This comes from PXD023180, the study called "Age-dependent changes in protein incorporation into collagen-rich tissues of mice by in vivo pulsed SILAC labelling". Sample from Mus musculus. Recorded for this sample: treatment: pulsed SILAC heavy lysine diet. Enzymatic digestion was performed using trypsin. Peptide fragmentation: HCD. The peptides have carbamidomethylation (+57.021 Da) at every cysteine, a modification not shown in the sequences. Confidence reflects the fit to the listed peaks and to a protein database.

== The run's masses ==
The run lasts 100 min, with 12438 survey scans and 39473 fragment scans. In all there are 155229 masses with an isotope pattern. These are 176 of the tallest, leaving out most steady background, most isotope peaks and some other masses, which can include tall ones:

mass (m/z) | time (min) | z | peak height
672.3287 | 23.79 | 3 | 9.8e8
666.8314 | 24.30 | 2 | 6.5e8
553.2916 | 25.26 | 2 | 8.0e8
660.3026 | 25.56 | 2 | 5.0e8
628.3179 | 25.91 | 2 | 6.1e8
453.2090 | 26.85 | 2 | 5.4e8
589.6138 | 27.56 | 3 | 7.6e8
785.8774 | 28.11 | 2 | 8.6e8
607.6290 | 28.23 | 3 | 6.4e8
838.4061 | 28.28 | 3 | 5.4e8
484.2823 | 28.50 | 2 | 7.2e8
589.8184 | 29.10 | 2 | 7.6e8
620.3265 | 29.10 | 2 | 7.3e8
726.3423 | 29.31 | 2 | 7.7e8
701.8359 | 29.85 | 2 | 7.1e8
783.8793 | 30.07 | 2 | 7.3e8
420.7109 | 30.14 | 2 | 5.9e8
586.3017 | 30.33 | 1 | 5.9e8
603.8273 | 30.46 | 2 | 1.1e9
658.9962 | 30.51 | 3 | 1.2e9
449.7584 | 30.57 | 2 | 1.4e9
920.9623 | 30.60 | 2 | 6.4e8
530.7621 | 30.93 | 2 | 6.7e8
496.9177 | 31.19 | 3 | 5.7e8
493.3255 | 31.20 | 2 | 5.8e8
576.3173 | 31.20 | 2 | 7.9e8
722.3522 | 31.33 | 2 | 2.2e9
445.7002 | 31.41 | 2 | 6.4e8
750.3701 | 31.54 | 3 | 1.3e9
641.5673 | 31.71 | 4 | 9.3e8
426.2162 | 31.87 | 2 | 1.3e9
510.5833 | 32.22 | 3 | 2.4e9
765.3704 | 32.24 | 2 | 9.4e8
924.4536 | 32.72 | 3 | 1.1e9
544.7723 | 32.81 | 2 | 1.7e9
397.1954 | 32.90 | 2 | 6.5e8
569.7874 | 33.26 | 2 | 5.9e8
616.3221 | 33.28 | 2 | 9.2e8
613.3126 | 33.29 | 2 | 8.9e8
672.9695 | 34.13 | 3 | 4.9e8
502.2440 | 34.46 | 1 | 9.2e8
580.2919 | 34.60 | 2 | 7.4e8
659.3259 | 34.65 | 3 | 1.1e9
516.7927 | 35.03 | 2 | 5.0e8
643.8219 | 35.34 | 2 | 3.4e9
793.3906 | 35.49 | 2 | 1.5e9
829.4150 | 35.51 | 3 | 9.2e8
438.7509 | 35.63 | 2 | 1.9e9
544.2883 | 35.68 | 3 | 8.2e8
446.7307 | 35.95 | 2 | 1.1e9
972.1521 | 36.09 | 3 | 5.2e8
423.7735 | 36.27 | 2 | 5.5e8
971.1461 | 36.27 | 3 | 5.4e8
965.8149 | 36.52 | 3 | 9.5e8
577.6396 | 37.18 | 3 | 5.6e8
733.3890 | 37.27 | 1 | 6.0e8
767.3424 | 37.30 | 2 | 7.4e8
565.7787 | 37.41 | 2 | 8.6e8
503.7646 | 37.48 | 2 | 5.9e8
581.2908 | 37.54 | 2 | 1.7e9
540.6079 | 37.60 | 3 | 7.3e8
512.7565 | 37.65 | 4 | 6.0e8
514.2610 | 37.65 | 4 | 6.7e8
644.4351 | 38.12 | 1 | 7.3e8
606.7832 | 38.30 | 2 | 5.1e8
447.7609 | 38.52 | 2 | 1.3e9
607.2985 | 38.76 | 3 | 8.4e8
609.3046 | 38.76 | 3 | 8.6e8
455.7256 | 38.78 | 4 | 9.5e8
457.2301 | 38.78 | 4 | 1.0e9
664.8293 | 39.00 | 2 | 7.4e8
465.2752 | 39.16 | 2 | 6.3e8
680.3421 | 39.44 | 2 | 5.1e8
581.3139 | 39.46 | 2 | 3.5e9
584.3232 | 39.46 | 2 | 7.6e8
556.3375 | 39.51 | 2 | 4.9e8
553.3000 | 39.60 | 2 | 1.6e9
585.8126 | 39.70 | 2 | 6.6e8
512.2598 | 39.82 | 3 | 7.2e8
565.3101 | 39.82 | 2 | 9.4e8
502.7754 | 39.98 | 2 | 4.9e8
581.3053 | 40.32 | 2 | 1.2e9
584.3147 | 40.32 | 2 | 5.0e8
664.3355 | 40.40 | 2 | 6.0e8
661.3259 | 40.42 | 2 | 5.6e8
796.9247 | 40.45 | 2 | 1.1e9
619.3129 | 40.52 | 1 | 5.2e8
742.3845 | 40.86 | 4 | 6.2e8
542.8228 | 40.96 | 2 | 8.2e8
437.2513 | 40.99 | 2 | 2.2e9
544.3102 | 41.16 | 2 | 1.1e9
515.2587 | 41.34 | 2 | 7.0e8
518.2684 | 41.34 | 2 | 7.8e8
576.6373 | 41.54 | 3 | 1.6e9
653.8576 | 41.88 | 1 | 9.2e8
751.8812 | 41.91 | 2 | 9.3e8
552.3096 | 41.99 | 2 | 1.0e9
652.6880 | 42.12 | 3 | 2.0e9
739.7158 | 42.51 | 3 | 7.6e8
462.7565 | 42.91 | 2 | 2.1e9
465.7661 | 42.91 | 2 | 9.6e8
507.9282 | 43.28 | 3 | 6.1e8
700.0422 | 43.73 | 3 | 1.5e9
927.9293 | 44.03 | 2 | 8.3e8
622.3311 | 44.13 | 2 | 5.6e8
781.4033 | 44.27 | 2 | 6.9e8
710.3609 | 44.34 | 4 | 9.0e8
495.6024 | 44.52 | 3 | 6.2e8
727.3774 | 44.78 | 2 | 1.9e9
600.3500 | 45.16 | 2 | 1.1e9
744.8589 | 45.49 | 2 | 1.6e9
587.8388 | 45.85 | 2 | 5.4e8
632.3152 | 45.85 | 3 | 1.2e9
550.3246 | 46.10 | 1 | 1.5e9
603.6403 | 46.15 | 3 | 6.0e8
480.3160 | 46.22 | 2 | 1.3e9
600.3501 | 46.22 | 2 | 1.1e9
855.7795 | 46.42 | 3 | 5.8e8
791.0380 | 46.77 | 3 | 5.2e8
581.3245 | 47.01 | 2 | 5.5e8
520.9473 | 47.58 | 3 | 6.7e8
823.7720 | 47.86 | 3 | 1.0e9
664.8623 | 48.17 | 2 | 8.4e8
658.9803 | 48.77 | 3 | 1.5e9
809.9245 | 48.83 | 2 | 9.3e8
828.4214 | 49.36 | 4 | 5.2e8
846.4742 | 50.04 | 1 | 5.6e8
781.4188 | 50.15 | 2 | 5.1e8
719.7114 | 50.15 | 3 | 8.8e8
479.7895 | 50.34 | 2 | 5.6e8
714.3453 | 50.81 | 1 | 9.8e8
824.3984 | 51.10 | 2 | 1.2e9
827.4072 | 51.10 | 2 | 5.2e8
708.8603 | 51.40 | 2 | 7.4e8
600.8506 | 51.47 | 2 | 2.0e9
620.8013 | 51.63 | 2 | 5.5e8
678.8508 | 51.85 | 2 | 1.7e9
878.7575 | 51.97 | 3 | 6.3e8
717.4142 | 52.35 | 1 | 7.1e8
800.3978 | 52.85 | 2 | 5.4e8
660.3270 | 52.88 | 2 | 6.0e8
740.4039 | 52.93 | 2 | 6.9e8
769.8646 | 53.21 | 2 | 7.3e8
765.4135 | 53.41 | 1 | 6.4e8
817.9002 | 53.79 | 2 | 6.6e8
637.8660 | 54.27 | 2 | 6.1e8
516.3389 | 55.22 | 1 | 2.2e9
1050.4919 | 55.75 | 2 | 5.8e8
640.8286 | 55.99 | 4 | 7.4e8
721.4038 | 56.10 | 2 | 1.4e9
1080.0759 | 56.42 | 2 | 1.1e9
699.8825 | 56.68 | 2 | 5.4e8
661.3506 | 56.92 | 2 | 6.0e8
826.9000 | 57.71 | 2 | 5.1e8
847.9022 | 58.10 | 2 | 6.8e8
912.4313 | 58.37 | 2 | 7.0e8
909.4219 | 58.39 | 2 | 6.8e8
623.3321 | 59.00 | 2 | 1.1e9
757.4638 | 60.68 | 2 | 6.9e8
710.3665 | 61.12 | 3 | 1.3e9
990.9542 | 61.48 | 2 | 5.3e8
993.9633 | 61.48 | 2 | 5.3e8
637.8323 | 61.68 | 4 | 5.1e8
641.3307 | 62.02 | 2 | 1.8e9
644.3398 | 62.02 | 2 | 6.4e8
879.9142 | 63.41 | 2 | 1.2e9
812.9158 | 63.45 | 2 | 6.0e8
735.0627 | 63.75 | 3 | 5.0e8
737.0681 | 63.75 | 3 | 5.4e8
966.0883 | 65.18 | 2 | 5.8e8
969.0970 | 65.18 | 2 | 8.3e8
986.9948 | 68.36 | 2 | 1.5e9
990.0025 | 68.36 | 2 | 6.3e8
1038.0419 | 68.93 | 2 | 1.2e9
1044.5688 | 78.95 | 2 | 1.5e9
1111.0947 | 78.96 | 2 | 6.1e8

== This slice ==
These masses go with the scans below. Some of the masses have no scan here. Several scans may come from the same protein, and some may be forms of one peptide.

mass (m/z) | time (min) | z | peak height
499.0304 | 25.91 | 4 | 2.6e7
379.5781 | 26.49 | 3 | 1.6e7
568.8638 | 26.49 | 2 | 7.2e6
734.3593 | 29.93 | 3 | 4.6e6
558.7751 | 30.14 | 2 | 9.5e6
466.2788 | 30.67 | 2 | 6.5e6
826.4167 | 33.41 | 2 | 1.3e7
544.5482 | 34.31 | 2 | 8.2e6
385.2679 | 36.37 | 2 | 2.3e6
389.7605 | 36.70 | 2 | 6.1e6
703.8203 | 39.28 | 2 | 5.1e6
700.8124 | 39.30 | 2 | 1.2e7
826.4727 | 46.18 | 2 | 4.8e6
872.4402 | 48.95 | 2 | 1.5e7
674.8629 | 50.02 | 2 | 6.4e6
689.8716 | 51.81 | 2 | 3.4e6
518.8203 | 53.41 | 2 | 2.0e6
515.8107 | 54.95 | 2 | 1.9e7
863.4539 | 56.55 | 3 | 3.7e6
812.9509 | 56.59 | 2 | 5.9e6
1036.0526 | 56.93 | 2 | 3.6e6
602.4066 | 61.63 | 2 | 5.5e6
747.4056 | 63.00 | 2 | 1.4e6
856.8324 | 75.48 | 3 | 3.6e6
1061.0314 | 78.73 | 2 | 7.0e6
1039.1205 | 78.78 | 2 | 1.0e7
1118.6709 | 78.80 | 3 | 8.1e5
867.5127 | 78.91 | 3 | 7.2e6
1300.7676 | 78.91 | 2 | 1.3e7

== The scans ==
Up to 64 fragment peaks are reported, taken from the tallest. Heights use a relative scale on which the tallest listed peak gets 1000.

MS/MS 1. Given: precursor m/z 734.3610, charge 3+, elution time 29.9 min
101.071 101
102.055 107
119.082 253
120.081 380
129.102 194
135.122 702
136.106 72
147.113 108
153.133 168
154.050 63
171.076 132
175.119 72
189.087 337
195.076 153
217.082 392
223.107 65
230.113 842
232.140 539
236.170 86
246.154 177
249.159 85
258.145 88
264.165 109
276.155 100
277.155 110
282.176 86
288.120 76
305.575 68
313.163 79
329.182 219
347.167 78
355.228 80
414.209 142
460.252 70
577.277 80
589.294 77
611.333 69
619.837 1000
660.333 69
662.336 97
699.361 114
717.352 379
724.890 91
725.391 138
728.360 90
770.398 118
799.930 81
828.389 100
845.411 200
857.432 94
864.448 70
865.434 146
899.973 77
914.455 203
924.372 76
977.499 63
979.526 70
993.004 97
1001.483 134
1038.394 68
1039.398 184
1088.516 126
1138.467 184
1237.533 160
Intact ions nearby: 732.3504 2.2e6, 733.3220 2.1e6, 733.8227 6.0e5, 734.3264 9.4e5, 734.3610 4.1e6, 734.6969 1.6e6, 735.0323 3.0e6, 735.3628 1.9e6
Annotated peaks: 153.133 [y1] | 355.228 [y3] | 699.361 [y6] | 770.398 [y7] | 857.432 [y8] | 914.455 [y9] | 1001.483 [y10] | 1088.516 [y11] | 236.170 [b2] | 865.434 [b8] | 135.122 [y1-H2O] | 136.106 [y1-NH3] | 119.082 [y2-NH3++] | 728.360 [precursor-H2O+++] | 102.055 [immonium E] | 120.081 [immonium F]
Candidate: TK(+6)SENGLEFTSSGSANTETTK(+6) - 99%

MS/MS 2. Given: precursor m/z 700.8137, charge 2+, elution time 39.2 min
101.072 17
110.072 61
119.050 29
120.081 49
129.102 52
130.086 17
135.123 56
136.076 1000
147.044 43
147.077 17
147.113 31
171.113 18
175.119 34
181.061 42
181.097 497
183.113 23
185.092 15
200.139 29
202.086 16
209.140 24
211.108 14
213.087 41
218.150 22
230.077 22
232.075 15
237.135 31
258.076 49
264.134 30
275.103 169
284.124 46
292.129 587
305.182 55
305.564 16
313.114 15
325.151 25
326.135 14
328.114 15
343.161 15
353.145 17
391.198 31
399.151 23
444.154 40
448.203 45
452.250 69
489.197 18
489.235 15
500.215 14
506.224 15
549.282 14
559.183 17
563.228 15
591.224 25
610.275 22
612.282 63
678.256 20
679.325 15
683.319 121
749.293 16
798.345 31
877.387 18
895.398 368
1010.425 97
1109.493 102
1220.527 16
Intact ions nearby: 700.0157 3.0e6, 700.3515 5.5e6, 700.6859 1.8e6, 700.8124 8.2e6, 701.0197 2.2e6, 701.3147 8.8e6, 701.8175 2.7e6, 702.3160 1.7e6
Annotated peaks: 147.113 [y1] | 218.150 [y2] | 305.182 [y3] | 452.250 [y4] | 612.282 [y5] | 683.319 [y6] | 798.345 [y7] | 895.398 [y8] | 448.203 [y8++] | 1010.425 [y9] | 1109.493 [y10] | 292.129 [b2] | 391.198 [b3] | 506.224 [b4] | 129.102 [y1-H2O] | 130.086 [y1-NH3] | 200.139 [y2-H2O] | 877.387 [y8-H2O] | 1220.527 [y11-NH3] | 610.275 [y11-H2O++] | 275.103 [b2-NH3] | 489.197 [b4-NH3] | 264.134 [a2] | 185.092 [int DP-CO] | 213.087 [int DP] | 232.075 [int AC] | 284.124 [int PDA] | 328.114 [int DPD] | 343.161 [int QVD] | 399.151 [int DPDA] | 444.154 [int PDAC] | 591.224 [int PDACF] | 678.256 [int PDACFS] | 101.072 [immonium Q] | 120.081 [immonium F] | 136.076 [immonium Y]
Candidate: YQVDPDACFSAK - 99%

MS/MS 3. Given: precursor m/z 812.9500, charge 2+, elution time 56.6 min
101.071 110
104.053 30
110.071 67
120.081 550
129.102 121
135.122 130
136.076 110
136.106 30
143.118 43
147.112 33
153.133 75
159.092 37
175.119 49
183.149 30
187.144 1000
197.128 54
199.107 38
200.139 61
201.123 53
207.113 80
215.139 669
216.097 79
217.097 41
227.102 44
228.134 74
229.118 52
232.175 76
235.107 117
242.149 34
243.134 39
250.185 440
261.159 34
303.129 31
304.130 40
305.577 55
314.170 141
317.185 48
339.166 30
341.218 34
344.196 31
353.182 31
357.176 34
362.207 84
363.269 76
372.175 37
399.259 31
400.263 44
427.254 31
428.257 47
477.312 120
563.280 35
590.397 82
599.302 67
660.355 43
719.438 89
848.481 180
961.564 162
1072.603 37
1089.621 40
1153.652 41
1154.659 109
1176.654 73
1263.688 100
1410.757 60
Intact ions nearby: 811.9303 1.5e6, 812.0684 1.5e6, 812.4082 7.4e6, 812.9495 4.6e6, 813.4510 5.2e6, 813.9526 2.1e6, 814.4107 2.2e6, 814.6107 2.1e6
Annotated peaks: 153.133 [y1] | 250.185 [y2] | 363.269 [y3] | 477.312 [y4] | 590.397 [y5] | 719.438 [y6] | 848.481 [y7] | 961.564 [y8] | 1089.621 [y9] | 1176.654 [y10] | 1263.688 [y11] | 1410.757 [y12] | 215.139 [b2] | 362.207 [b3] | 135.122 [y1-H2O] | 136.106 [y1-NH3] | 232.175 [y2-H2O] | 1072.603 [y9-NH3] | 197.128 [b2-H2O] | 344.196 [b3-H2O] | 187.144 [a2] | 200.139 [int LN-CO] | 207.113 [int FS-CO] | 216.097 [int SQ] | 217.097 [int FS-H2O] | 228.134 [int LN] | 235.107 [int FS] | 242.149 [int QI] | 243.134 [int IE] | 261.159 [int LF] | 303.129 [int SSQ] | 339.166 [int ELN-H2O] | 341.218 [int LNL] | 357.176 [int ELN] | 372.175 [int IEE] | 101.071 [immonium Q] | 120.081 [immonium F]
Candidate: TLFSSQIEELNLPK(+6) - 99%

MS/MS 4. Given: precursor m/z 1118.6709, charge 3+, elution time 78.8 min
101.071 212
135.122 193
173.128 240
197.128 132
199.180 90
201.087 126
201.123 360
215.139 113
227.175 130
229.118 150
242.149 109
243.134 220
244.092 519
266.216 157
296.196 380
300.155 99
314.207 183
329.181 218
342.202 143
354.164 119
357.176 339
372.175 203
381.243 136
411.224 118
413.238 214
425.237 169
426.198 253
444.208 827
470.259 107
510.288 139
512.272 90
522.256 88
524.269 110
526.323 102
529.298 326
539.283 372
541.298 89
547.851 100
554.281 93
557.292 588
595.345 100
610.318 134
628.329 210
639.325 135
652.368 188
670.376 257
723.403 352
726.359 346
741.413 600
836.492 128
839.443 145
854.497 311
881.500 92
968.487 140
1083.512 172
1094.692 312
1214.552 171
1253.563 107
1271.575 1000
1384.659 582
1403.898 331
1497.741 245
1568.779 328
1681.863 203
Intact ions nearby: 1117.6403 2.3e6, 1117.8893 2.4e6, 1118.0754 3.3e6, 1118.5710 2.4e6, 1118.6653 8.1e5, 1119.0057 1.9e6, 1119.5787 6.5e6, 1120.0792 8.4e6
Annotated peaks: 1094.692 [y10] | 547.851 [y10++] | 1403.898 [y13] | 201.123 [b2] | 314.207 [b3] | 296.196 [b3-H2O] | 881.500 [b8-H2O] | 173.128 [a2] | 101.071 [immonium Q]
Candidate: LSLLEELTLAEN(deam)QLLRLPVLPPKLTLLNAK - 45% or LSLLEELTLAENQ(deam)LLRLPVLPPKLTLLNAK - 10% or LSLLEELTLAENQLLRLPVLPPKLTLLNAK at M+1 - 5%

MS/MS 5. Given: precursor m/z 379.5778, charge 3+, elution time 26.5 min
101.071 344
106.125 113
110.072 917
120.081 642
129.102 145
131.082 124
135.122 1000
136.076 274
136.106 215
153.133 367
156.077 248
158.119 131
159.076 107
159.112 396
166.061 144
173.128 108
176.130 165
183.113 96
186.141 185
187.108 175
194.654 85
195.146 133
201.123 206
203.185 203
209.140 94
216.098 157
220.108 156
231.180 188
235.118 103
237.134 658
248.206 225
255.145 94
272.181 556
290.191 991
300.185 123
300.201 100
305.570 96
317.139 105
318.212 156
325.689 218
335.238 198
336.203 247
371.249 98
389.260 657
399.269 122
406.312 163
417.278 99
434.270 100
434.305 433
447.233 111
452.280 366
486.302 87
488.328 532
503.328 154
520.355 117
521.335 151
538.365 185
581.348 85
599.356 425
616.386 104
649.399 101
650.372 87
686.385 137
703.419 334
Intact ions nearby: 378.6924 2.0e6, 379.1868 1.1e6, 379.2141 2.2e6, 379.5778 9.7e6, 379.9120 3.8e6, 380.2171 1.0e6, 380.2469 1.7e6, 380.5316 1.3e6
Annotated peaks: 153.133 [y1] | 290.191 [y2] | 389.260 [y3] | 488.328 [y4] | 616.386 [y5] | 703.419 [y6] | 248.206 [b2] | 335.238 [b3] | 434.305 [b4] | 521.335 [b5] | 649.399 [b6] | 135.122 [y1-H2O] | 136.106 [y1-NH3] | 272.181 [y2-H2O] | 371.249 [y3-H2O] | 599.356 [y5-NH3] | 300.185 [y5-NH3++] | 686.385 [y6-NH3] | 231.180 [b2-NH3] | 318.212 [b3-NH3] | 417.278 [b4-NH3] | 503.328 [b5-H2O] | 406.312 [a4] | 159.112 [int SV-CO] | 173.128 [int LS-CO] | 183.113 [int LS-H2O] | 187.108 [int SV] | 201.123 [int LS] | 209.140 [int VH-CO] | 216.098 [int SQ] | 237.134 [int VH] | 336.203 [int VVH] | 101.071 [immonium Q] | 110.072 [immonium H]
Candidate: K(+6)LSVSQVVHK(+6) - 99%

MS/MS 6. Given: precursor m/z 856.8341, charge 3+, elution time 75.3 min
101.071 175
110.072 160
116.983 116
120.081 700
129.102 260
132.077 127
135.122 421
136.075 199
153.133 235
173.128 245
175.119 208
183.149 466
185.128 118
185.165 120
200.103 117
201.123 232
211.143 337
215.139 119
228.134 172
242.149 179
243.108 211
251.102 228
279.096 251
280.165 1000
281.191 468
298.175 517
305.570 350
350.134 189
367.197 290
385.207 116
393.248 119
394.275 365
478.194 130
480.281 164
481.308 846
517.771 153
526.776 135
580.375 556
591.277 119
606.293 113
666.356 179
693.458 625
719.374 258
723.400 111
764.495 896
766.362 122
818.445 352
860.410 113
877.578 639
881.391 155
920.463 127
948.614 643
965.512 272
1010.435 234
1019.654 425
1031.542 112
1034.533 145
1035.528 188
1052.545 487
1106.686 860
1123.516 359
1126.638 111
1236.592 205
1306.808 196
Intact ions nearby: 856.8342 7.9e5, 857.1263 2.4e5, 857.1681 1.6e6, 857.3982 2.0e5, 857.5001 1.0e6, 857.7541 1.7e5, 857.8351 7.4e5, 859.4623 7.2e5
Annotated peaks: 153.133 [y1] | 281.191 [y3] | 394.275 [y4] | 481.308 [y5] | 580.375 [y6] | 693.458 [y7] | 764.495 [y8] | 877.578 [y9] | 948.614 [y10] | 1019.654 [y11] | 1106.686 [y12] | 1306.808 [y14] | 243.108 [b2] | 606.293 [b5] | 719.374 [b6] | 818.445 [b7] | 965.512 [b8] | 1052.545 [b9] | 526.776 [b9++] | 135.122 [y1-H2O] | 1034.533 [b9-H2O] | 517.771 [b9-H2O++] | 666.356 [b12-H2O++] | 173.128 [int LS-CO] | 183.149 [int PL-CO] | 185.128 [int AL] | 201.123 [int LS] | 211.143 [int PL] | 228.134 [int NI] | 242.149 [int LGA] | 280.165 [int SPL-H2O] | 298.175 [int SPL] | 385.207 [int SPLS] | 101.071 [immonium Q] | 120.081 [immonium F] | 1035.528 [b9-H2O isotope]
Candidate: NQDK(+6)NIVFSPLSISAALALVSLGAK(+6) - 99%

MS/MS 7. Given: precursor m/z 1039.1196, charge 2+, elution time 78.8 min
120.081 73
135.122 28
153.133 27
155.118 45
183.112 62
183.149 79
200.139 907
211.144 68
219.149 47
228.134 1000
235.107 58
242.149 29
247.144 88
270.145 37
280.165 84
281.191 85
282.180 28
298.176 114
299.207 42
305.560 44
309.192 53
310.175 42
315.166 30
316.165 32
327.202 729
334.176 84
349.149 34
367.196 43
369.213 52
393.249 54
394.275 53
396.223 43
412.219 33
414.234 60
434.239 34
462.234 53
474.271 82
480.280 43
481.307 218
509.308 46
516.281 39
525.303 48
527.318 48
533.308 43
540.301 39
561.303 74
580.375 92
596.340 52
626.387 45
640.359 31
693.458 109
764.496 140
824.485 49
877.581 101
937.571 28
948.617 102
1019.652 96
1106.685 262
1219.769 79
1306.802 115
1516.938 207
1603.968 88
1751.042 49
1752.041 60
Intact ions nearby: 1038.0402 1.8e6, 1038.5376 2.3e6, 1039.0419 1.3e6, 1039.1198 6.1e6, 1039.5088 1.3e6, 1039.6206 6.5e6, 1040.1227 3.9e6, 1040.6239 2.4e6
Against scan 6, the neutral mass is about 491.26 Da lighter. Recurring here: scan 6's y6, y7, y8, y9, y10, y11, y12 and y14. Moved by the same mass: scan 6's b9 to 561.303 (b5 here).
Annotated peaks: 153.133 [y1] | 281.191 [y3] | 394.275 [y4] | 481.307 [y5] | 580.375 [y6] | 693.458 [y7] | 764.496 [y8] | 877.581 [y9] | 948.617 [y10] | 1019.652 [y11] | 1106.685 [y12] | 1219.769 [y13] | 1306.802 [y14] | 1516.938 [y16] | 1603.968 [y17] | 1751.042 [y18] | 228.134 [b2] | 327.202 [b3] | 474.271 [b4] | 561.303 [b5] | 135.122 [y1-H2O] | 309.192 [b3-H2O] | 310.175 [b3-NH3] | 200.139 [a2] | 299.207 [a3] | 533.308 [a5] | 183.149 [int PL-CO] | 211.144 [int PL] | 219.149 [int VF-CO] | 235.107 [int FS] | 242.149 [int LGA] | 247.144 [int VF] | 280.165 [int SPL-H2O] | 298.176 [int SPL] | 316.165 [int VFS-H2O] | 334.176 [int VFS] | 120.081 [immonium F] | 1752.041 [y18 isotope]
Candidate: NIVFSPLSISAALALVSLGAK(+6) - 95%

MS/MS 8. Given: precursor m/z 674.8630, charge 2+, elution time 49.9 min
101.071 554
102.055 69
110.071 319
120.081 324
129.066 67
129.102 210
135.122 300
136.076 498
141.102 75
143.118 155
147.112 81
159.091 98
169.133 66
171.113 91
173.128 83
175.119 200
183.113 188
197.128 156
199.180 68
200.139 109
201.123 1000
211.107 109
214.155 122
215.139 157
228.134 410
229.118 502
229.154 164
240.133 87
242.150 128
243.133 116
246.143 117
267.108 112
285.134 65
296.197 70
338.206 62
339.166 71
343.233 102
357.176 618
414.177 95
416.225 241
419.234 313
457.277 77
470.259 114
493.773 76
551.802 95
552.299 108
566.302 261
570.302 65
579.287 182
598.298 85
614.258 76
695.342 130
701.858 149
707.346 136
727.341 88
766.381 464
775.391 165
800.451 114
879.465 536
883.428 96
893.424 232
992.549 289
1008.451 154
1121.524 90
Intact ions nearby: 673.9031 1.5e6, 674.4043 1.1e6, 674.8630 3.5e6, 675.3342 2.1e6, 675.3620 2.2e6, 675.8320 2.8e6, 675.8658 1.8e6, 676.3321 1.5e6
Annotated peaks: 419.234 [y3] | 566.302 [y4] | 695.342 [y5] | 766.381 [y6] | 879.465 [y7] | 992.549 [y8] | 229.118 [b2] | 357.176 [b3] | 470.259 [b4] | 135.122 [y1-H2O] | 551.802 [y9-H2O++] | 552.299 [y9-NH3++] | 211.107 [b2-H2O] | 339.166 [b3-H2O] | 201.123 [a2] | 214.155 [int LQ-CO] | 242.150 [int LQ] | 267.108 [int HE] | 285.134 [int FH] | 414.177 [int EFH] | 101.071 [immonium Q] | 102.055 [immonium E] | 110.071 [immonium H] | 120.081 [immonium F]
Candidate: DLQILAEFHEK(+6) - 99%

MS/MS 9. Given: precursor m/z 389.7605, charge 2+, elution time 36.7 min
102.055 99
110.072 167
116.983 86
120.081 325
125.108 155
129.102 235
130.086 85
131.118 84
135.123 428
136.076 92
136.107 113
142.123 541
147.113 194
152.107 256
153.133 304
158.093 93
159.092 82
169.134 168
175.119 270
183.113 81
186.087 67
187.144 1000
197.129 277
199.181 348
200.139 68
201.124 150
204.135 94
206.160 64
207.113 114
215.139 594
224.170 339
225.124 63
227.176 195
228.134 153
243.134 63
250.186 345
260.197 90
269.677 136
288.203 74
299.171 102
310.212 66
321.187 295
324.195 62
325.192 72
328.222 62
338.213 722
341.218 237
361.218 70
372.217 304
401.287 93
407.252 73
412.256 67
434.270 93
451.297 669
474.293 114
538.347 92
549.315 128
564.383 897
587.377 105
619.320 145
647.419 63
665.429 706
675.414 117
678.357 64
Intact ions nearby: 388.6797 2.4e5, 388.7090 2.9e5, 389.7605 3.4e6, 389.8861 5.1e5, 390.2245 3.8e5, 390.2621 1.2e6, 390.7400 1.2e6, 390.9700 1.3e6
Annotated peaks: 153.133 [y1] | 224.170 [y2] | 338.213 [y3] | 451.297 [y4] | 564.383 [y5] | 665.429 [y6] | 215.139 [b2] | 328.222 [b3] | 135.123 [y1-H2O] | 136.107 [y1-NH3] | 206.160 [y2-H2O] | 321.187 [y3-NH3] | 434.270 [y4-NH3] | 647.419 [y6-H2O] | 197.129 [b2-H2O] | 310.212 [b3-H2O] | 187.144 [a2] | 158.093 [int NA-CO] | 186.087 [int NA] | 199.181 [int LL-CO] | 200.139 [int LN-CO] | 227.176 [int LL] | 228.134 [int LN] | 299.171 [int LNA] | 341.218 [int LLN] | 412.256 [int LLNA]
Candidate: LTLLNAK(+6) - 99%

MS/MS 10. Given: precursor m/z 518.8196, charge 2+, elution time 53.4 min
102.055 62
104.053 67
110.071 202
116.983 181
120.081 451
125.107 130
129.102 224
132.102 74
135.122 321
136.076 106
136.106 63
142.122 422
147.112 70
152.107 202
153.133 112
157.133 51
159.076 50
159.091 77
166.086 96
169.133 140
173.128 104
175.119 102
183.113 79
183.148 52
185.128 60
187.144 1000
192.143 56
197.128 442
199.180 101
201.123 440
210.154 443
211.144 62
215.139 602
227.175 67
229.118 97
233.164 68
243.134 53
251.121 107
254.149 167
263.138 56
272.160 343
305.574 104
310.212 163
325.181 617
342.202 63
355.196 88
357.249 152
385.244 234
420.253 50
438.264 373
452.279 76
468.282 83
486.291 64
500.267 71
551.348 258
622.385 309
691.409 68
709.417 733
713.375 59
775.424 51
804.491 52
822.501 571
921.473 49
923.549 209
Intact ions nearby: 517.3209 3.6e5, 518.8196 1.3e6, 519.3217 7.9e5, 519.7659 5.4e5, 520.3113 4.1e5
Annotated peaks: 153.133 [y1] | 210.154 [y2] | 325.181 [y3] | 438.264 [y4] | 551.348 [y5] | 622.385 [y6] | 709.417 [y7] | 822.501 [y8] | 923.549 [y9] | 215.139 [b2] | 486.291 [b5] | 135.122 [y1-H2O] | 136.106 [y1-NH3] | 192.143 [y2-H2O] | 420.253 [y4-H2O] | 691.409 [y7-H2O] | 804.491 [y8-H2O] | 197.128 [b2-H2O] | 310.212 [b3-H2O] | 468.282 [b5-H2O] | 187.144 [a2] | 157.133 [int AL-CO] | 159.076 [int SA] | 173.128 [int LS-CO] | 183.113 [int LS-H2O] | 185.128 [int AL] | 199.180 [int LL-CO] | 201.123 [int LS] | 227.175 [int LL] | 229.118 [int LD] | 254.149 [int LSA-H2O] | 272.160 [int LSA] | 342.202 [int LLD] | 385.244 [int LSAL]
Candidate: LTLSALLDGK(+6) - 99%

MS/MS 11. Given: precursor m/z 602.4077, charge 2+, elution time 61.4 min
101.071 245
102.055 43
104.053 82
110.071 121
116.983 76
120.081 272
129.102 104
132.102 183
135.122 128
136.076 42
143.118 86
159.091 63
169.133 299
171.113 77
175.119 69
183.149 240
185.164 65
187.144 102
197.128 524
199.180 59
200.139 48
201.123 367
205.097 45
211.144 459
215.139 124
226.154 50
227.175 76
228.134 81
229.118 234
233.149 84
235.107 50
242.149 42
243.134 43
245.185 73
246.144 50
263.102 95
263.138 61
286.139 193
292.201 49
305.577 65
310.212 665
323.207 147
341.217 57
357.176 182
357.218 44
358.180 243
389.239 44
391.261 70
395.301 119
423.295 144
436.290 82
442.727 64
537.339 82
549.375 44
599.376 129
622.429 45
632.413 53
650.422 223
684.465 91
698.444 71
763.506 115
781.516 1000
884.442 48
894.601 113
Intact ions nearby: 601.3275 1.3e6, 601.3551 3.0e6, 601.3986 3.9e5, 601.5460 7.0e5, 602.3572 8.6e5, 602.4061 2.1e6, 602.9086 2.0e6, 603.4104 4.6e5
Annotated peaks: 132.102 [y1] | 245.185 [y2] | 684.465 [y6] | 781.516 [y7] | 391.261 [y7++] | 894.601 [y8] | 211.144 [b2] | 310.212 [b3] | 423.295 [b4] | 227.175 [y2-H2O] | 763.506 [y7-H2O] | 292.201 [b3-H2O] | 183.149 [a2] | 395.301 [a4] | 323.207 [int PPK] | 436.290 [int LPPK] | 537.339 [int PPKLT] | 632.413 [int PVLPPK] | 650.422 [int PPKLTL]
Candidate: LPVLPPKLTLL - 99%

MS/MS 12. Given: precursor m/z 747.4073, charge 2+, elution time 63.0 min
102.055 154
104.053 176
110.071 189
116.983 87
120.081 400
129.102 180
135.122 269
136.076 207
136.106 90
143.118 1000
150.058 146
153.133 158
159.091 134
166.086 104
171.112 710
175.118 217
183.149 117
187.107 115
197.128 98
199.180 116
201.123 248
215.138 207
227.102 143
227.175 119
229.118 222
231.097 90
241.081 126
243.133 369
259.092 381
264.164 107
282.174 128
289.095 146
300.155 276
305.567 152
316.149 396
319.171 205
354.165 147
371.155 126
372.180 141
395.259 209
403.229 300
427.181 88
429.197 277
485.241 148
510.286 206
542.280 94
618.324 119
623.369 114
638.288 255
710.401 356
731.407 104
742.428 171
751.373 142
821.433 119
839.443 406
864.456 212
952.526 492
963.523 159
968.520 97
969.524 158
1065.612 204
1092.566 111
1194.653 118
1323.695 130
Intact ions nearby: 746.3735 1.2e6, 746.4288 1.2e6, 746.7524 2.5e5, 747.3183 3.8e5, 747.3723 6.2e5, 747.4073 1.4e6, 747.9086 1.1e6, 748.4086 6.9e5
Annotated peaks: 153.133 [y1] | 282.174 [y2] | 395.259 [y3] | 510.286 [y4] | 623.369 [y5] | 710.401 [y6] | 839.443 [y7] | 952.526 [y8] | 1065.612 [y9] | 1194.653 [y10] | 1323.695 [y11] | 171.112 [b2] | 300.155 [b3] | 429.197 [b4] | 542.280 [b5] | 135.122 [y1-H2O] | 136.106 [y1-NH3] | 264.164 [y2-H2O] | 821.433 [y7-H2O] | 143.118 [a2] | 316.149 [int SLD] | 102.055 [immonium E]
Candidate: AVEELLESLDLEK(+6) - 99%

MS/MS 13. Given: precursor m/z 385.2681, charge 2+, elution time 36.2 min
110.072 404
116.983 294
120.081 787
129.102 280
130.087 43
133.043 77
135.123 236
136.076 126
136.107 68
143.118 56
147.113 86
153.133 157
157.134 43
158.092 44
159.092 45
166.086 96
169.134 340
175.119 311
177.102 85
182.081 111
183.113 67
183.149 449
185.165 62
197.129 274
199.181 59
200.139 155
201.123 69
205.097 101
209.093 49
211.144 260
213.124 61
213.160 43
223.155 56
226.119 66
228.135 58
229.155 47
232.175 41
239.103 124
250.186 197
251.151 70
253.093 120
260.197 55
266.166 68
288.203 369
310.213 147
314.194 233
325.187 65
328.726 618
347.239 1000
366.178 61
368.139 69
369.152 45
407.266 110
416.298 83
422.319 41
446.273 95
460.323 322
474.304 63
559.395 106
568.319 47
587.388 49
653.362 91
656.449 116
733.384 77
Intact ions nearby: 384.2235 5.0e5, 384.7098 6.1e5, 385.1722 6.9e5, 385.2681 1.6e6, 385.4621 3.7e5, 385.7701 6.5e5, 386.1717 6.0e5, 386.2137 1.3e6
Against scan 11, this peptide measures about 434.28 Da lighter. The peaks in common include that scan's b2 and b3. Shifted by that mass: that scan's y6 to 250.186 (y2 here), y7 to 347.239 (y3 here), y8 to 460.323 (y4 here).
Annotated peaks: 153.133 [y1] | 250.186 [y2] | 347.239 [y3] | 460.323 [y4] | 559.395 [y5] | 656.449 [y6] | 328.726 [y6++] | 211.144 [b2] | 310.213 [b3] | 135.123 [y1-H2O] | 136.107 [y1-NH3] | 232.175 [y2-H2O] | 183.149 [a2] | 407.266 [int PVLP]
Candidate: LPVLPPK(+6) - 99%

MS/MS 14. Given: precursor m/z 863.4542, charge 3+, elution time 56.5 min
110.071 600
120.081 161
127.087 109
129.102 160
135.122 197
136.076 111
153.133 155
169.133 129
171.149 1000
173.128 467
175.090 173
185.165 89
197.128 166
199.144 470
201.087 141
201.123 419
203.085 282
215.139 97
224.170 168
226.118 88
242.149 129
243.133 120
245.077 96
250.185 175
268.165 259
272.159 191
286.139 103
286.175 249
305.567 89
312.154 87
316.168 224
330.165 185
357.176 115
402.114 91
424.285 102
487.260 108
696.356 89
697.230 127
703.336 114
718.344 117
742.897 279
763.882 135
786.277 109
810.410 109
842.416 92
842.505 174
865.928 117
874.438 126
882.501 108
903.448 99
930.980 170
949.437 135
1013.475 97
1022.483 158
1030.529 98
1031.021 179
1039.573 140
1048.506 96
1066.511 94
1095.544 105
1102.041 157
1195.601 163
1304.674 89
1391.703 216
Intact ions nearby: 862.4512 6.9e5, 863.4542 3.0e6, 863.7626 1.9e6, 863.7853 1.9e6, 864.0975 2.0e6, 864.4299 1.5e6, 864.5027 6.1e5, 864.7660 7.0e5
Annotated peaks: 153.133 [y1] | 224.170 [y2] | 169.133 [y3++] | 424.285 [y4] | 1304.674 [y12] | 1391.703 [y13] | 696.356 [y13++] | 810.410 [y15++] | 874.438 [y16++] | 930.980 [y17++] | 1031.021 [y19++] | 1095.544 [y20++] | 1195.601 [y22++] | 199.144 [b2] | 286.175 [b3] | 135.122 [y1-H2O] | 865.928 [y16-NH3++] | 268.165 [b3-H2O] | 171.149 [a2] | 272.159 [int ASL] | 312.154 [int SLE-H2O] | 330.165 [int SLE] | 357.176 [int LQD]
Candidate: VVSLEAELQDISSQESK(+6)DEASLAK(+6) - 99%

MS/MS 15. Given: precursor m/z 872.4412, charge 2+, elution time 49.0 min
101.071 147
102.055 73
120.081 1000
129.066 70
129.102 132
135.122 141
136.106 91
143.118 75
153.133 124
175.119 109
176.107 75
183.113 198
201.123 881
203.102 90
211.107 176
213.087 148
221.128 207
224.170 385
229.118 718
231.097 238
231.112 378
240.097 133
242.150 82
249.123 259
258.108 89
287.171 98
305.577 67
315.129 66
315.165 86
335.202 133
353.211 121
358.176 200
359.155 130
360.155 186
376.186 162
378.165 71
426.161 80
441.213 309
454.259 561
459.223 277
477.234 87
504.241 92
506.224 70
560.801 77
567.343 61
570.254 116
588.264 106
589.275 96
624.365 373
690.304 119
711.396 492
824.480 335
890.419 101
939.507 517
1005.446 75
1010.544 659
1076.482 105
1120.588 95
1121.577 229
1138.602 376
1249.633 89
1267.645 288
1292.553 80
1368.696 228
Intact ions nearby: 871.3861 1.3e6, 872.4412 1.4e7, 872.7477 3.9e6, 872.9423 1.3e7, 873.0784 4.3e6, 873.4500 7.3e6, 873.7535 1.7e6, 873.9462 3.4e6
Annotated peaks: 153.133 [y1] | 224.170 [y2] | 353.211 [y3] | 454.259 [y4] | 567.343 [y5] | 624.365 [y6] | 711.396 [y7] | 824.480 [y8] | 939.507 [y9] | 1010.544 [y10] | 1138.602 [y11] | 1267.645 [y12] | 1368.696 [y13] | 229.118 [b2] | 376.186 [b3] | 477.234 [b4] | 135.122 [y1-H2O] | 136.106 [y1-NH3] | 335.202 [y3-H2O] | 1120.588 [y11-H2O] | 1121.577 [y11-NH3] | 560.801 [y11-H2O++] | 1249.633 [y12-H2O] | 211.107 [b2-H2O] | 358.176 [b3-H2O] | 459.223 [b4-H2O] | 588.264 [b5-H2O] | 102.055 [a1] | 201.123 [a2] | 203.102 [int TE-CO] | 213.087 [int TE-H2O] | 221.128 [int FT-CO] | 231.097 [int TE] | 231.112 [int FT-H2O] | 240.097 [int EQ-H2O] | 249.123 [int FT] | 258.108 [int EQ] | 315.129 [int QAD] | 359.155 [int TEQ] | 360.155 [int FTE-H2O] | 378.165 [int FTE] | 506.224 [int FTEQ] | 101.071 [immonium Q] | 120.081 [immonium F]
Candidate: EVFTEQADLSGITEAK(+6) - 99%

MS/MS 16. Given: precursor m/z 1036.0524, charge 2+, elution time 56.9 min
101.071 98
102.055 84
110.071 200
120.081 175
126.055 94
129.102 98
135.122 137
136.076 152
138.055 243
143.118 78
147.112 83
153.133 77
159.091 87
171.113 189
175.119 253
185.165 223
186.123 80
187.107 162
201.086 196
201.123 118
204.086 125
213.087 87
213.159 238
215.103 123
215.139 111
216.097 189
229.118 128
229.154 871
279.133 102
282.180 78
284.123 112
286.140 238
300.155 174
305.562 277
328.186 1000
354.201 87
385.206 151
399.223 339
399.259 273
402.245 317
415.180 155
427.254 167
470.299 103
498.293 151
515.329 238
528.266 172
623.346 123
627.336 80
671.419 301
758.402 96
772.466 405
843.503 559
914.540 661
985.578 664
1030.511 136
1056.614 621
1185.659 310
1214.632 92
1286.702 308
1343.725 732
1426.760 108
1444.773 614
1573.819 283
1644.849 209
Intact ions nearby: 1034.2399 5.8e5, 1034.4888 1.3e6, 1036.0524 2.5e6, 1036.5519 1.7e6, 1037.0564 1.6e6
Annotated peaks: 175.119 [y1] | 402.245 [y4] | 515.329 [y5] | 671.419 [y7] | 772.466 [y8] | 843.503 [y9] | 914.540 [y10] | 985.578 [y11] | 1056.614 [y12] | 1185.659 [y13] | 1286.702 [y14] | 1343.725 [y15] | 1444.773 [y16] | 1573.819 [y17] | 1644.849 [y18] | 213.159 [b2] | 328.186 [b3] | 427.254 [b4] | 498.293 [b5] | 627.336 [b6] | 1426.760 [y16-H2O] | 185.165 [a2] | 399.259 [a4] | 470.299 [a5] | 143.118 [int VA-CO] | 171.113 [int VA] | 187.107 [int DV-CO] | 201.086 [int AE] | 201.123 [int LD-CO] | 215.103 [int DV] | 229.118 [int LD] | 286.140 [int DVA] | 300.155 [int VAE] | 399.223 [int LDVA] | 415.180 [int DVAE] | 102.055 [immonium E]
Candidate: VLDVAETGTEAAAATGVIGGIR - 99%

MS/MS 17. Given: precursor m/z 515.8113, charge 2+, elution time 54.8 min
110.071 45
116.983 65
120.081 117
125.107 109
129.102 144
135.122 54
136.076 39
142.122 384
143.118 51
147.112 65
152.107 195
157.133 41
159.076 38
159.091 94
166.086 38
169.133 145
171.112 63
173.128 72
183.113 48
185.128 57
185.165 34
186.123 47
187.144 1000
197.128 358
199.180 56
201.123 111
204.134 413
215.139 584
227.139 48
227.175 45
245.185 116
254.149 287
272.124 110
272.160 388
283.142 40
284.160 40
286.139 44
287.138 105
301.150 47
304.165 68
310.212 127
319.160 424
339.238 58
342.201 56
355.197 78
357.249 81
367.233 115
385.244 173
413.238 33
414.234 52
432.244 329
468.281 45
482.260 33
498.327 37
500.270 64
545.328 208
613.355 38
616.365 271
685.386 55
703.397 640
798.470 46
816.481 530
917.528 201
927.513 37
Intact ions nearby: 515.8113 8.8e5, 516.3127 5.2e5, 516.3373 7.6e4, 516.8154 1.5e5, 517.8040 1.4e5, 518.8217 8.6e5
Against scan 10, this peptide measures about 6.02 Da lighter. Shared peaks include scan 10's b2. Shifted by that mass: that scan's y1 to 147.112, y2 to 204.134, y3 to 319.160, y4 to 432.244, y5 to 545.328.
Annotated peaks: 147.112 [y1] | 204.134 [y2] | 319.160 [y3] | 432.244 [y4] | 545.328 [y5] | 616.365 [y6] | 703.397 [y7] | 816.481 [y8] | 917.528 [y9] | 215.139 [b2] | 129.102 [y1-H2O] | 186.123 [y2-H2O] | 301.150 [y3-H2O] | 414.234 [y4-H2O] | 685.386 [y7-H2O] | 798.470 [y8-H2O] | 197.128 [b2-H2O] | 310.212 [b3-H2O] | 468.281 [b5-H2O] | 187.144 [a2] | 157.133 [int AL-CO] | 159.076 [int SA] | 173.128 [int LS-CO] | 183.113 [int LS-H2O] | 185.128 [int AL] | 199.180 [int LL-CO] | 201.123 [int LS] | 227.175 [int LL] | 254.149 [int LSA-H2O] | 272.160 [int LSA] | 286.139 [int LDG] | 342.201 [int LLD] | 385.244 [int LSAL] | 413.238 [int ALLD]
Candidate: LTLSALLDGK - 85% or LTLSALIDGK - 15%

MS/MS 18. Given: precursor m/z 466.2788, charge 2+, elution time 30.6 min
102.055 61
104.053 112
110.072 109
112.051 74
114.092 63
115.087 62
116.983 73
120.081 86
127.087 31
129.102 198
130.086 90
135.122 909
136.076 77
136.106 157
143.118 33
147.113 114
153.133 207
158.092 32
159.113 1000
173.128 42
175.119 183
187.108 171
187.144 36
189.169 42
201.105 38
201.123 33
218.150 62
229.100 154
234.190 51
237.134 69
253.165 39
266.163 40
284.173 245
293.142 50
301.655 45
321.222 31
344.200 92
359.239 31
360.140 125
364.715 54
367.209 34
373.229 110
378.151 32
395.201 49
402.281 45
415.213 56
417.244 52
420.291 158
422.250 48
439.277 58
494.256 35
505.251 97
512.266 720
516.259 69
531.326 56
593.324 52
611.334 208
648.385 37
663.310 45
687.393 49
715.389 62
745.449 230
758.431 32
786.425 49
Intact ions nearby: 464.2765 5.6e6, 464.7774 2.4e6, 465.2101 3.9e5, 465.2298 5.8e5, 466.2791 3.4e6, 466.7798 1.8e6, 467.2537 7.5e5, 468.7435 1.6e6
Annotated peaks: 153.133 [y1] | 284.173 [y2] | 415.213 [y3] | 512.266 [y4] | 611.334 [y5] | 745.449 [y6] | 373.229 [y6++] | 187.108 [b2] | 321.222 [b3] | 420.291 [b4] | 648.385 [b6] | 135.122 [y1-H2O] | 136.106 [y1-NH3] | 266.163 [y2-H2O] | 494.256 [y4-H2O] | 364.715 [y6-NH3++] | 402.281 [b4-H2O] | 159.113 [a2] | 201.105 [int PM-CO] | 229.100 [int PM] | 234.190 [int VK(+6)] | 360.140 [int PMM] | 104.053 [immonium M]
Candidate: SVK(+6)VPMMK(+6) - 99%

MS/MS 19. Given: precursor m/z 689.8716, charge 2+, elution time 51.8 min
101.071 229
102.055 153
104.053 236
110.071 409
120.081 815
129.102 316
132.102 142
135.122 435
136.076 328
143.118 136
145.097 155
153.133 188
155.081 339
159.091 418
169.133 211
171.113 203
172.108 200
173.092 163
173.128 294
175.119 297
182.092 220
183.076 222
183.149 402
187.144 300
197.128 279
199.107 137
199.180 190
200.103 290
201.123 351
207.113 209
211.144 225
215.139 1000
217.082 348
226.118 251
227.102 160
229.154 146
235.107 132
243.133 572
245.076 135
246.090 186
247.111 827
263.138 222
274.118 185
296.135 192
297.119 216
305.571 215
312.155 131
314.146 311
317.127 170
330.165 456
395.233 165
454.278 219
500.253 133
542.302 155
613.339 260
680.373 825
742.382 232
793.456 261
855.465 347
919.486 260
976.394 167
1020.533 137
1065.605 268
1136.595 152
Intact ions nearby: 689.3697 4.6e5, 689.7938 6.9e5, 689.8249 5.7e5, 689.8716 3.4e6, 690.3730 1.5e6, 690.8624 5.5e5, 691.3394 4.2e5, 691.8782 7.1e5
Annotated peaks: 153.133 [y1] | 454.278 [y4] | 680.373 [y6] | 793.456 [y7] | 1136.595 [y10] | 243.133 [b2] | 135.122 [y1-H2O] | 215.139 [a2] | 102.055 [immonium E] | 104.053 [immonium M]
Candidate: LEEDVLPEMGIK(+6) - 55%

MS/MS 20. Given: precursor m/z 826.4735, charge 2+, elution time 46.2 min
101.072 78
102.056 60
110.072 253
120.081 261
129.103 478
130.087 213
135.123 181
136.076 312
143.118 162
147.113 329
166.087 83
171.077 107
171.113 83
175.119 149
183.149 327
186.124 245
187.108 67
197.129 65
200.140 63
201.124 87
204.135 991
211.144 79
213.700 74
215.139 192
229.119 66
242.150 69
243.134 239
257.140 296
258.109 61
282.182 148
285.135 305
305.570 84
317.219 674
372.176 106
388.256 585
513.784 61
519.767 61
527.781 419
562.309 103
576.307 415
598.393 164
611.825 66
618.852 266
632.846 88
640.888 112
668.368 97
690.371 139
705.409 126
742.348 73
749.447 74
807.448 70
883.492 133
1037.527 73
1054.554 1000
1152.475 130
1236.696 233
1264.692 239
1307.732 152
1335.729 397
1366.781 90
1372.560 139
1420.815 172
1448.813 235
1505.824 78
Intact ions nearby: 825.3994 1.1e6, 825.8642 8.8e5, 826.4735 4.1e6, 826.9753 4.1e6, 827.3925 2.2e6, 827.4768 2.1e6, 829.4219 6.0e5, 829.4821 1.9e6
Annotated peaks: 147.113 [y1] | 204.135 [y2] | 317.219 [y3] | 388.256 [y4] | 598.393 [y6] | 640.888 [y12++] | 705.409 [y13++] | 243.134 [b2] | 372.176 [b3] | 883.492 [b7] | 1054.554 [b9] | 527.781 [b9++] | 576.307 [b10++] | 1264.692 [b11] | 632.846 [b11++] | 1335.729 [b12] | 668.368 [b12++] | 1448.813 [b13] | 1505.824 [b14] | 129.103 [y1-H2O] | 130.087 [y1-NH3] | 186.124 [y2-H2O] | 187.108 [y2-NH3] | 1037.527 [b9-NH3] | 215.139 [a2] | 1236.696 [a11] | 1307.732 [a12] | 1420.815 [a13] | 143.118 [int LG-CO] | 171.113 [int LG] | 183.149 [int PI-CO] | 211.144 [int PI] | 242.150 [int ALG] | 282.182 [int PIA] | 102.056 [immonium E]
Candidate: IEEIRLEGNPIALGK - 99%

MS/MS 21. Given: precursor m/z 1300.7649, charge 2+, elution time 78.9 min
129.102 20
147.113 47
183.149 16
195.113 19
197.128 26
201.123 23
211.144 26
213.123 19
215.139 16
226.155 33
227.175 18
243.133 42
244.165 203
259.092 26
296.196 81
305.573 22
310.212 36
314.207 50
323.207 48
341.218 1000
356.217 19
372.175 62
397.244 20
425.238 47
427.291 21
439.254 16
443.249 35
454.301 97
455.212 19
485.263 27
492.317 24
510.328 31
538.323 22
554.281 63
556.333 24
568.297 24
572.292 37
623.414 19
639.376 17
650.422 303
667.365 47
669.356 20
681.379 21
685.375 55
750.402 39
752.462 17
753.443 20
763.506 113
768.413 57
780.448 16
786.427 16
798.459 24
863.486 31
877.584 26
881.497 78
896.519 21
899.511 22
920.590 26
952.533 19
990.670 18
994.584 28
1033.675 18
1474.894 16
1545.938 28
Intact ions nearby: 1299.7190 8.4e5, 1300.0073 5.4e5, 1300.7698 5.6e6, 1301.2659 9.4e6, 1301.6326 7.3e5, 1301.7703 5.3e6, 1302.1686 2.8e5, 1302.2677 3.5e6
Annotated peaks: 147.113 [y1] | 244.165 [y2] | 341.218 [y3] | 454.301 [y4] | 650.422 [y6] | 763.506 [y7] | 920.590 [y8] | 1033.675 [y9] | 201.123 [b2] | 314.207 [b3] | 427.291 [b4] | 556.333 [b5] | 685.375 [b6] | 798.459 [b7] | 899.511 [b8] | 129.102 [y1-H2O] | 226.155 [y2-H2O] | 323.207 [y3-H2O] | 296.196 [b3-H2O] | 538.323 [b5-H2O] | 667.365 [b6-H2O] | 780.448 [b7-H2O] | 881.497 [b8-H2O] | 994.584 [b9-H2O] | 183.149 [int LP-CO] | 195.113 [int PP] | 197.128 [int PV] | 211.144 [int LP] | 215.139 [int LT] | 227.175 [int LL] | 243.133 [int LE] | 259.092 [int EE] | 310.212 [int LPV] | 356.217 [int LLE] | 372.175 [int LEE] | 443.249 [int SLLE] | 485.263 [int LLEE]
Candidate: LSLLEELTLAENQLLR(cit)LPVLPPK - 90%

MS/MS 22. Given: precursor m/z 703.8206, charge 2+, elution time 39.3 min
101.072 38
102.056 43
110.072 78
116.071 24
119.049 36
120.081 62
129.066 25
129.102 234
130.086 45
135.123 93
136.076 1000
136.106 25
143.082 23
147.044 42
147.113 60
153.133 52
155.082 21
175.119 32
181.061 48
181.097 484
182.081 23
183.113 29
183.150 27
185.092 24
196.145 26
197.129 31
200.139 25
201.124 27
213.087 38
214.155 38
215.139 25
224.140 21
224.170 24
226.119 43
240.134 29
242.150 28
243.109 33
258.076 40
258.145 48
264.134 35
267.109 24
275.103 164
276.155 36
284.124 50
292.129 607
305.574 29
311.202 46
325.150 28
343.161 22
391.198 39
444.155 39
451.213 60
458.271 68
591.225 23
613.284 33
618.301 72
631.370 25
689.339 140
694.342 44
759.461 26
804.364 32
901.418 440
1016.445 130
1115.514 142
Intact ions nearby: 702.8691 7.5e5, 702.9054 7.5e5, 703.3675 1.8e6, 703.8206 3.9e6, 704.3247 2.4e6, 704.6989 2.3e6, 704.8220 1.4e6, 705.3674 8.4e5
Against scan 2, the neutral mass is about 6.01 Da heavier. The peaks in common include that scan's b2 and b3. Moved by the same mass: that scan's y2 to 224.170, y3 to 311.202, y4 to 458.271, y5 to 618.301, y6 to 689.339.
Annotated peaks: 153.133 [y1] | 224.170 [y2] | 311.202 [y3] | 458.271 [y4] | 618.301 [y5] | 689.339 [y6] | 804.364 [y7] | 901.418 [y8] | 451.213 [y8++] | 1016.445 [y9] | 1115.514 [y10] | 292.129 [b2] | 391.198 [b3] | 135.123 [y1-H2O] | 136.106 [y1-NH3] | 613.284 [y11-H2O++] | 275.103 [b2-NH3] | 264.134 [a2] | 185.092 [int DP-CO] | 213.087 [int DP] | 284.124 [int PDA] | 343.161 [int QVD] | 444.155 [int PDAC] | 591.225 [int PDACF] | 101.072 [immonium Q] | 120.081 [immonium F] | 136.076 [immonium Y]
Candidate: YQVDPDACFSAK(+6) - 99%

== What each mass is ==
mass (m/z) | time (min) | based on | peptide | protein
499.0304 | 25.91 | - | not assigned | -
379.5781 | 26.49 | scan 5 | K(+6)LSVSQVVHK(+6) | Serpina3k
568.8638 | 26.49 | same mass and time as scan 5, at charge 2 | K(+6)LSVSQVVHK(+6) | Serpina3k
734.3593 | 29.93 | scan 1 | TK(+6)SENGLEFTSSGSANTETTK(+6) | Vdac1
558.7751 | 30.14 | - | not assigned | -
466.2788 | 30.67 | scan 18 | SVK(+6)VPMMK(+6) | Serpina3k (or a close relative)
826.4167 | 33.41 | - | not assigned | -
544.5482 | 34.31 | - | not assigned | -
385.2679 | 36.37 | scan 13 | LPVLPPK(+6) | Ogn
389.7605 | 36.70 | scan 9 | LTLLNAK(+6) | Ogn
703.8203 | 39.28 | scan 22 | YQVDPDACFSAK(+6) | Vdac1
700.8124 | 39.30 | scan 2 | YQVDPDACFSAK | Vdac1
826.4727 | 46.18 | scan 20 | IEEIRLEGNPIALGK | Ogn
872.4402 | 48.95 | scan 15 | EVFTEQADLSGITEAK(+6) | Serpina3k
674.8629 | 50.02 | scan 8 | DLQILAEFHEK(+6) | Serpina3k (or a close relative)
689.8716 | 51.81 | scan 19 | LEEDVLPEMGIK(+6) (uncertain) | Serpina3k, if the peptide is right
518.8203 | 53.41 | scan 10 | LTLSALLDGK(+6) | Vdac1 (or a close relative)
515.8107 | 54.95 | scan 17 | LTLSALLDGK | Vdac1 (or a close relative)
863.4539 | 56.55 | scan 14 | VVSLEAELQDISSQESK(+6)DEASLAK(+6) | Myo18a
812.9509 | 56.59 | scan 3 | TLFSSQIEELNLPK(+6) | Serpina3k
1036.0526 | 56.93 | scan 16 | VLDVAETGTEAAAATGVIGGIR | Serpina3k
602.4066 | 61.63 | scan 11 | LPVLPPKLTLL | Ogn
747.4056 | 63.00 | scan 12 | AVEELLESLDLEK(+6) | Myo18a
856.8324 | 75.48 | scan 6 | NQDK(+6)NIVFSPLSISAALALVSLGAK(+6) | Serpina3k
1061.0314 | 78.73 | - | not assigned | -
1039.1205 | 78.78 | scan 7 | NIVFSPLSISAALALVSLGAK(+6) | Serpina3k (or a close relative)
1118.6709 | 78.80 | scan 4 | LSLLEELTLAEN(deam)QLLRLPVLPPKLTLLNAK (only a guess) | Ogn, if the peptide is right
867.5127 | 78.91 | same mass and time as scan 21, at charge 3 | LSLLEELTLAENQLLR(cit)LPVLPPK | Ogn
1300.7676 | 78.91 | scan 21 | LSLLEELTLAENQLLR(cit)LPVLPPK | Ogn

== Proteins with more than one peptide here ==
- Scans 1, 2, 10, 17 and 22: 3 peptides of Non-selective voltage-gated ion channel VDAC1 (Vdac1, Q60932). These scans cover residues 46-66, 238-249 and 270-279 of its 296 residues. 1 of the peptides could also come from a close relative.
- Scans 3, 5, 6, 7, 8, 15, 16 and 18: 8 peptides of Serine (or cysteine) peptidase inhibitor, clade A, member 3K (Serpina3k, A0A0R4J0I1). These scans cover residues 67-91, 145-155, 237-244, 301-314, 335-360 and 362-383 of its 418 residues. 3 of the peptides could also come from a close relative. Scan 19 may belong here too.
- Scans 9, 11, 13, 20 and 21: 5 peptides of Mimecan (Ogn, Q62000). These scans cover residues 166-195 and 267-281 of its 298 residues. Scan 4 may belong here too.
- Scans 12 and 14: 2 peptides of Unconventional myosin-XVIIIa (Myo18a, Q9JMH9). These scans cover residues 1144-1156 and 1512-1535 of its 2050 residues.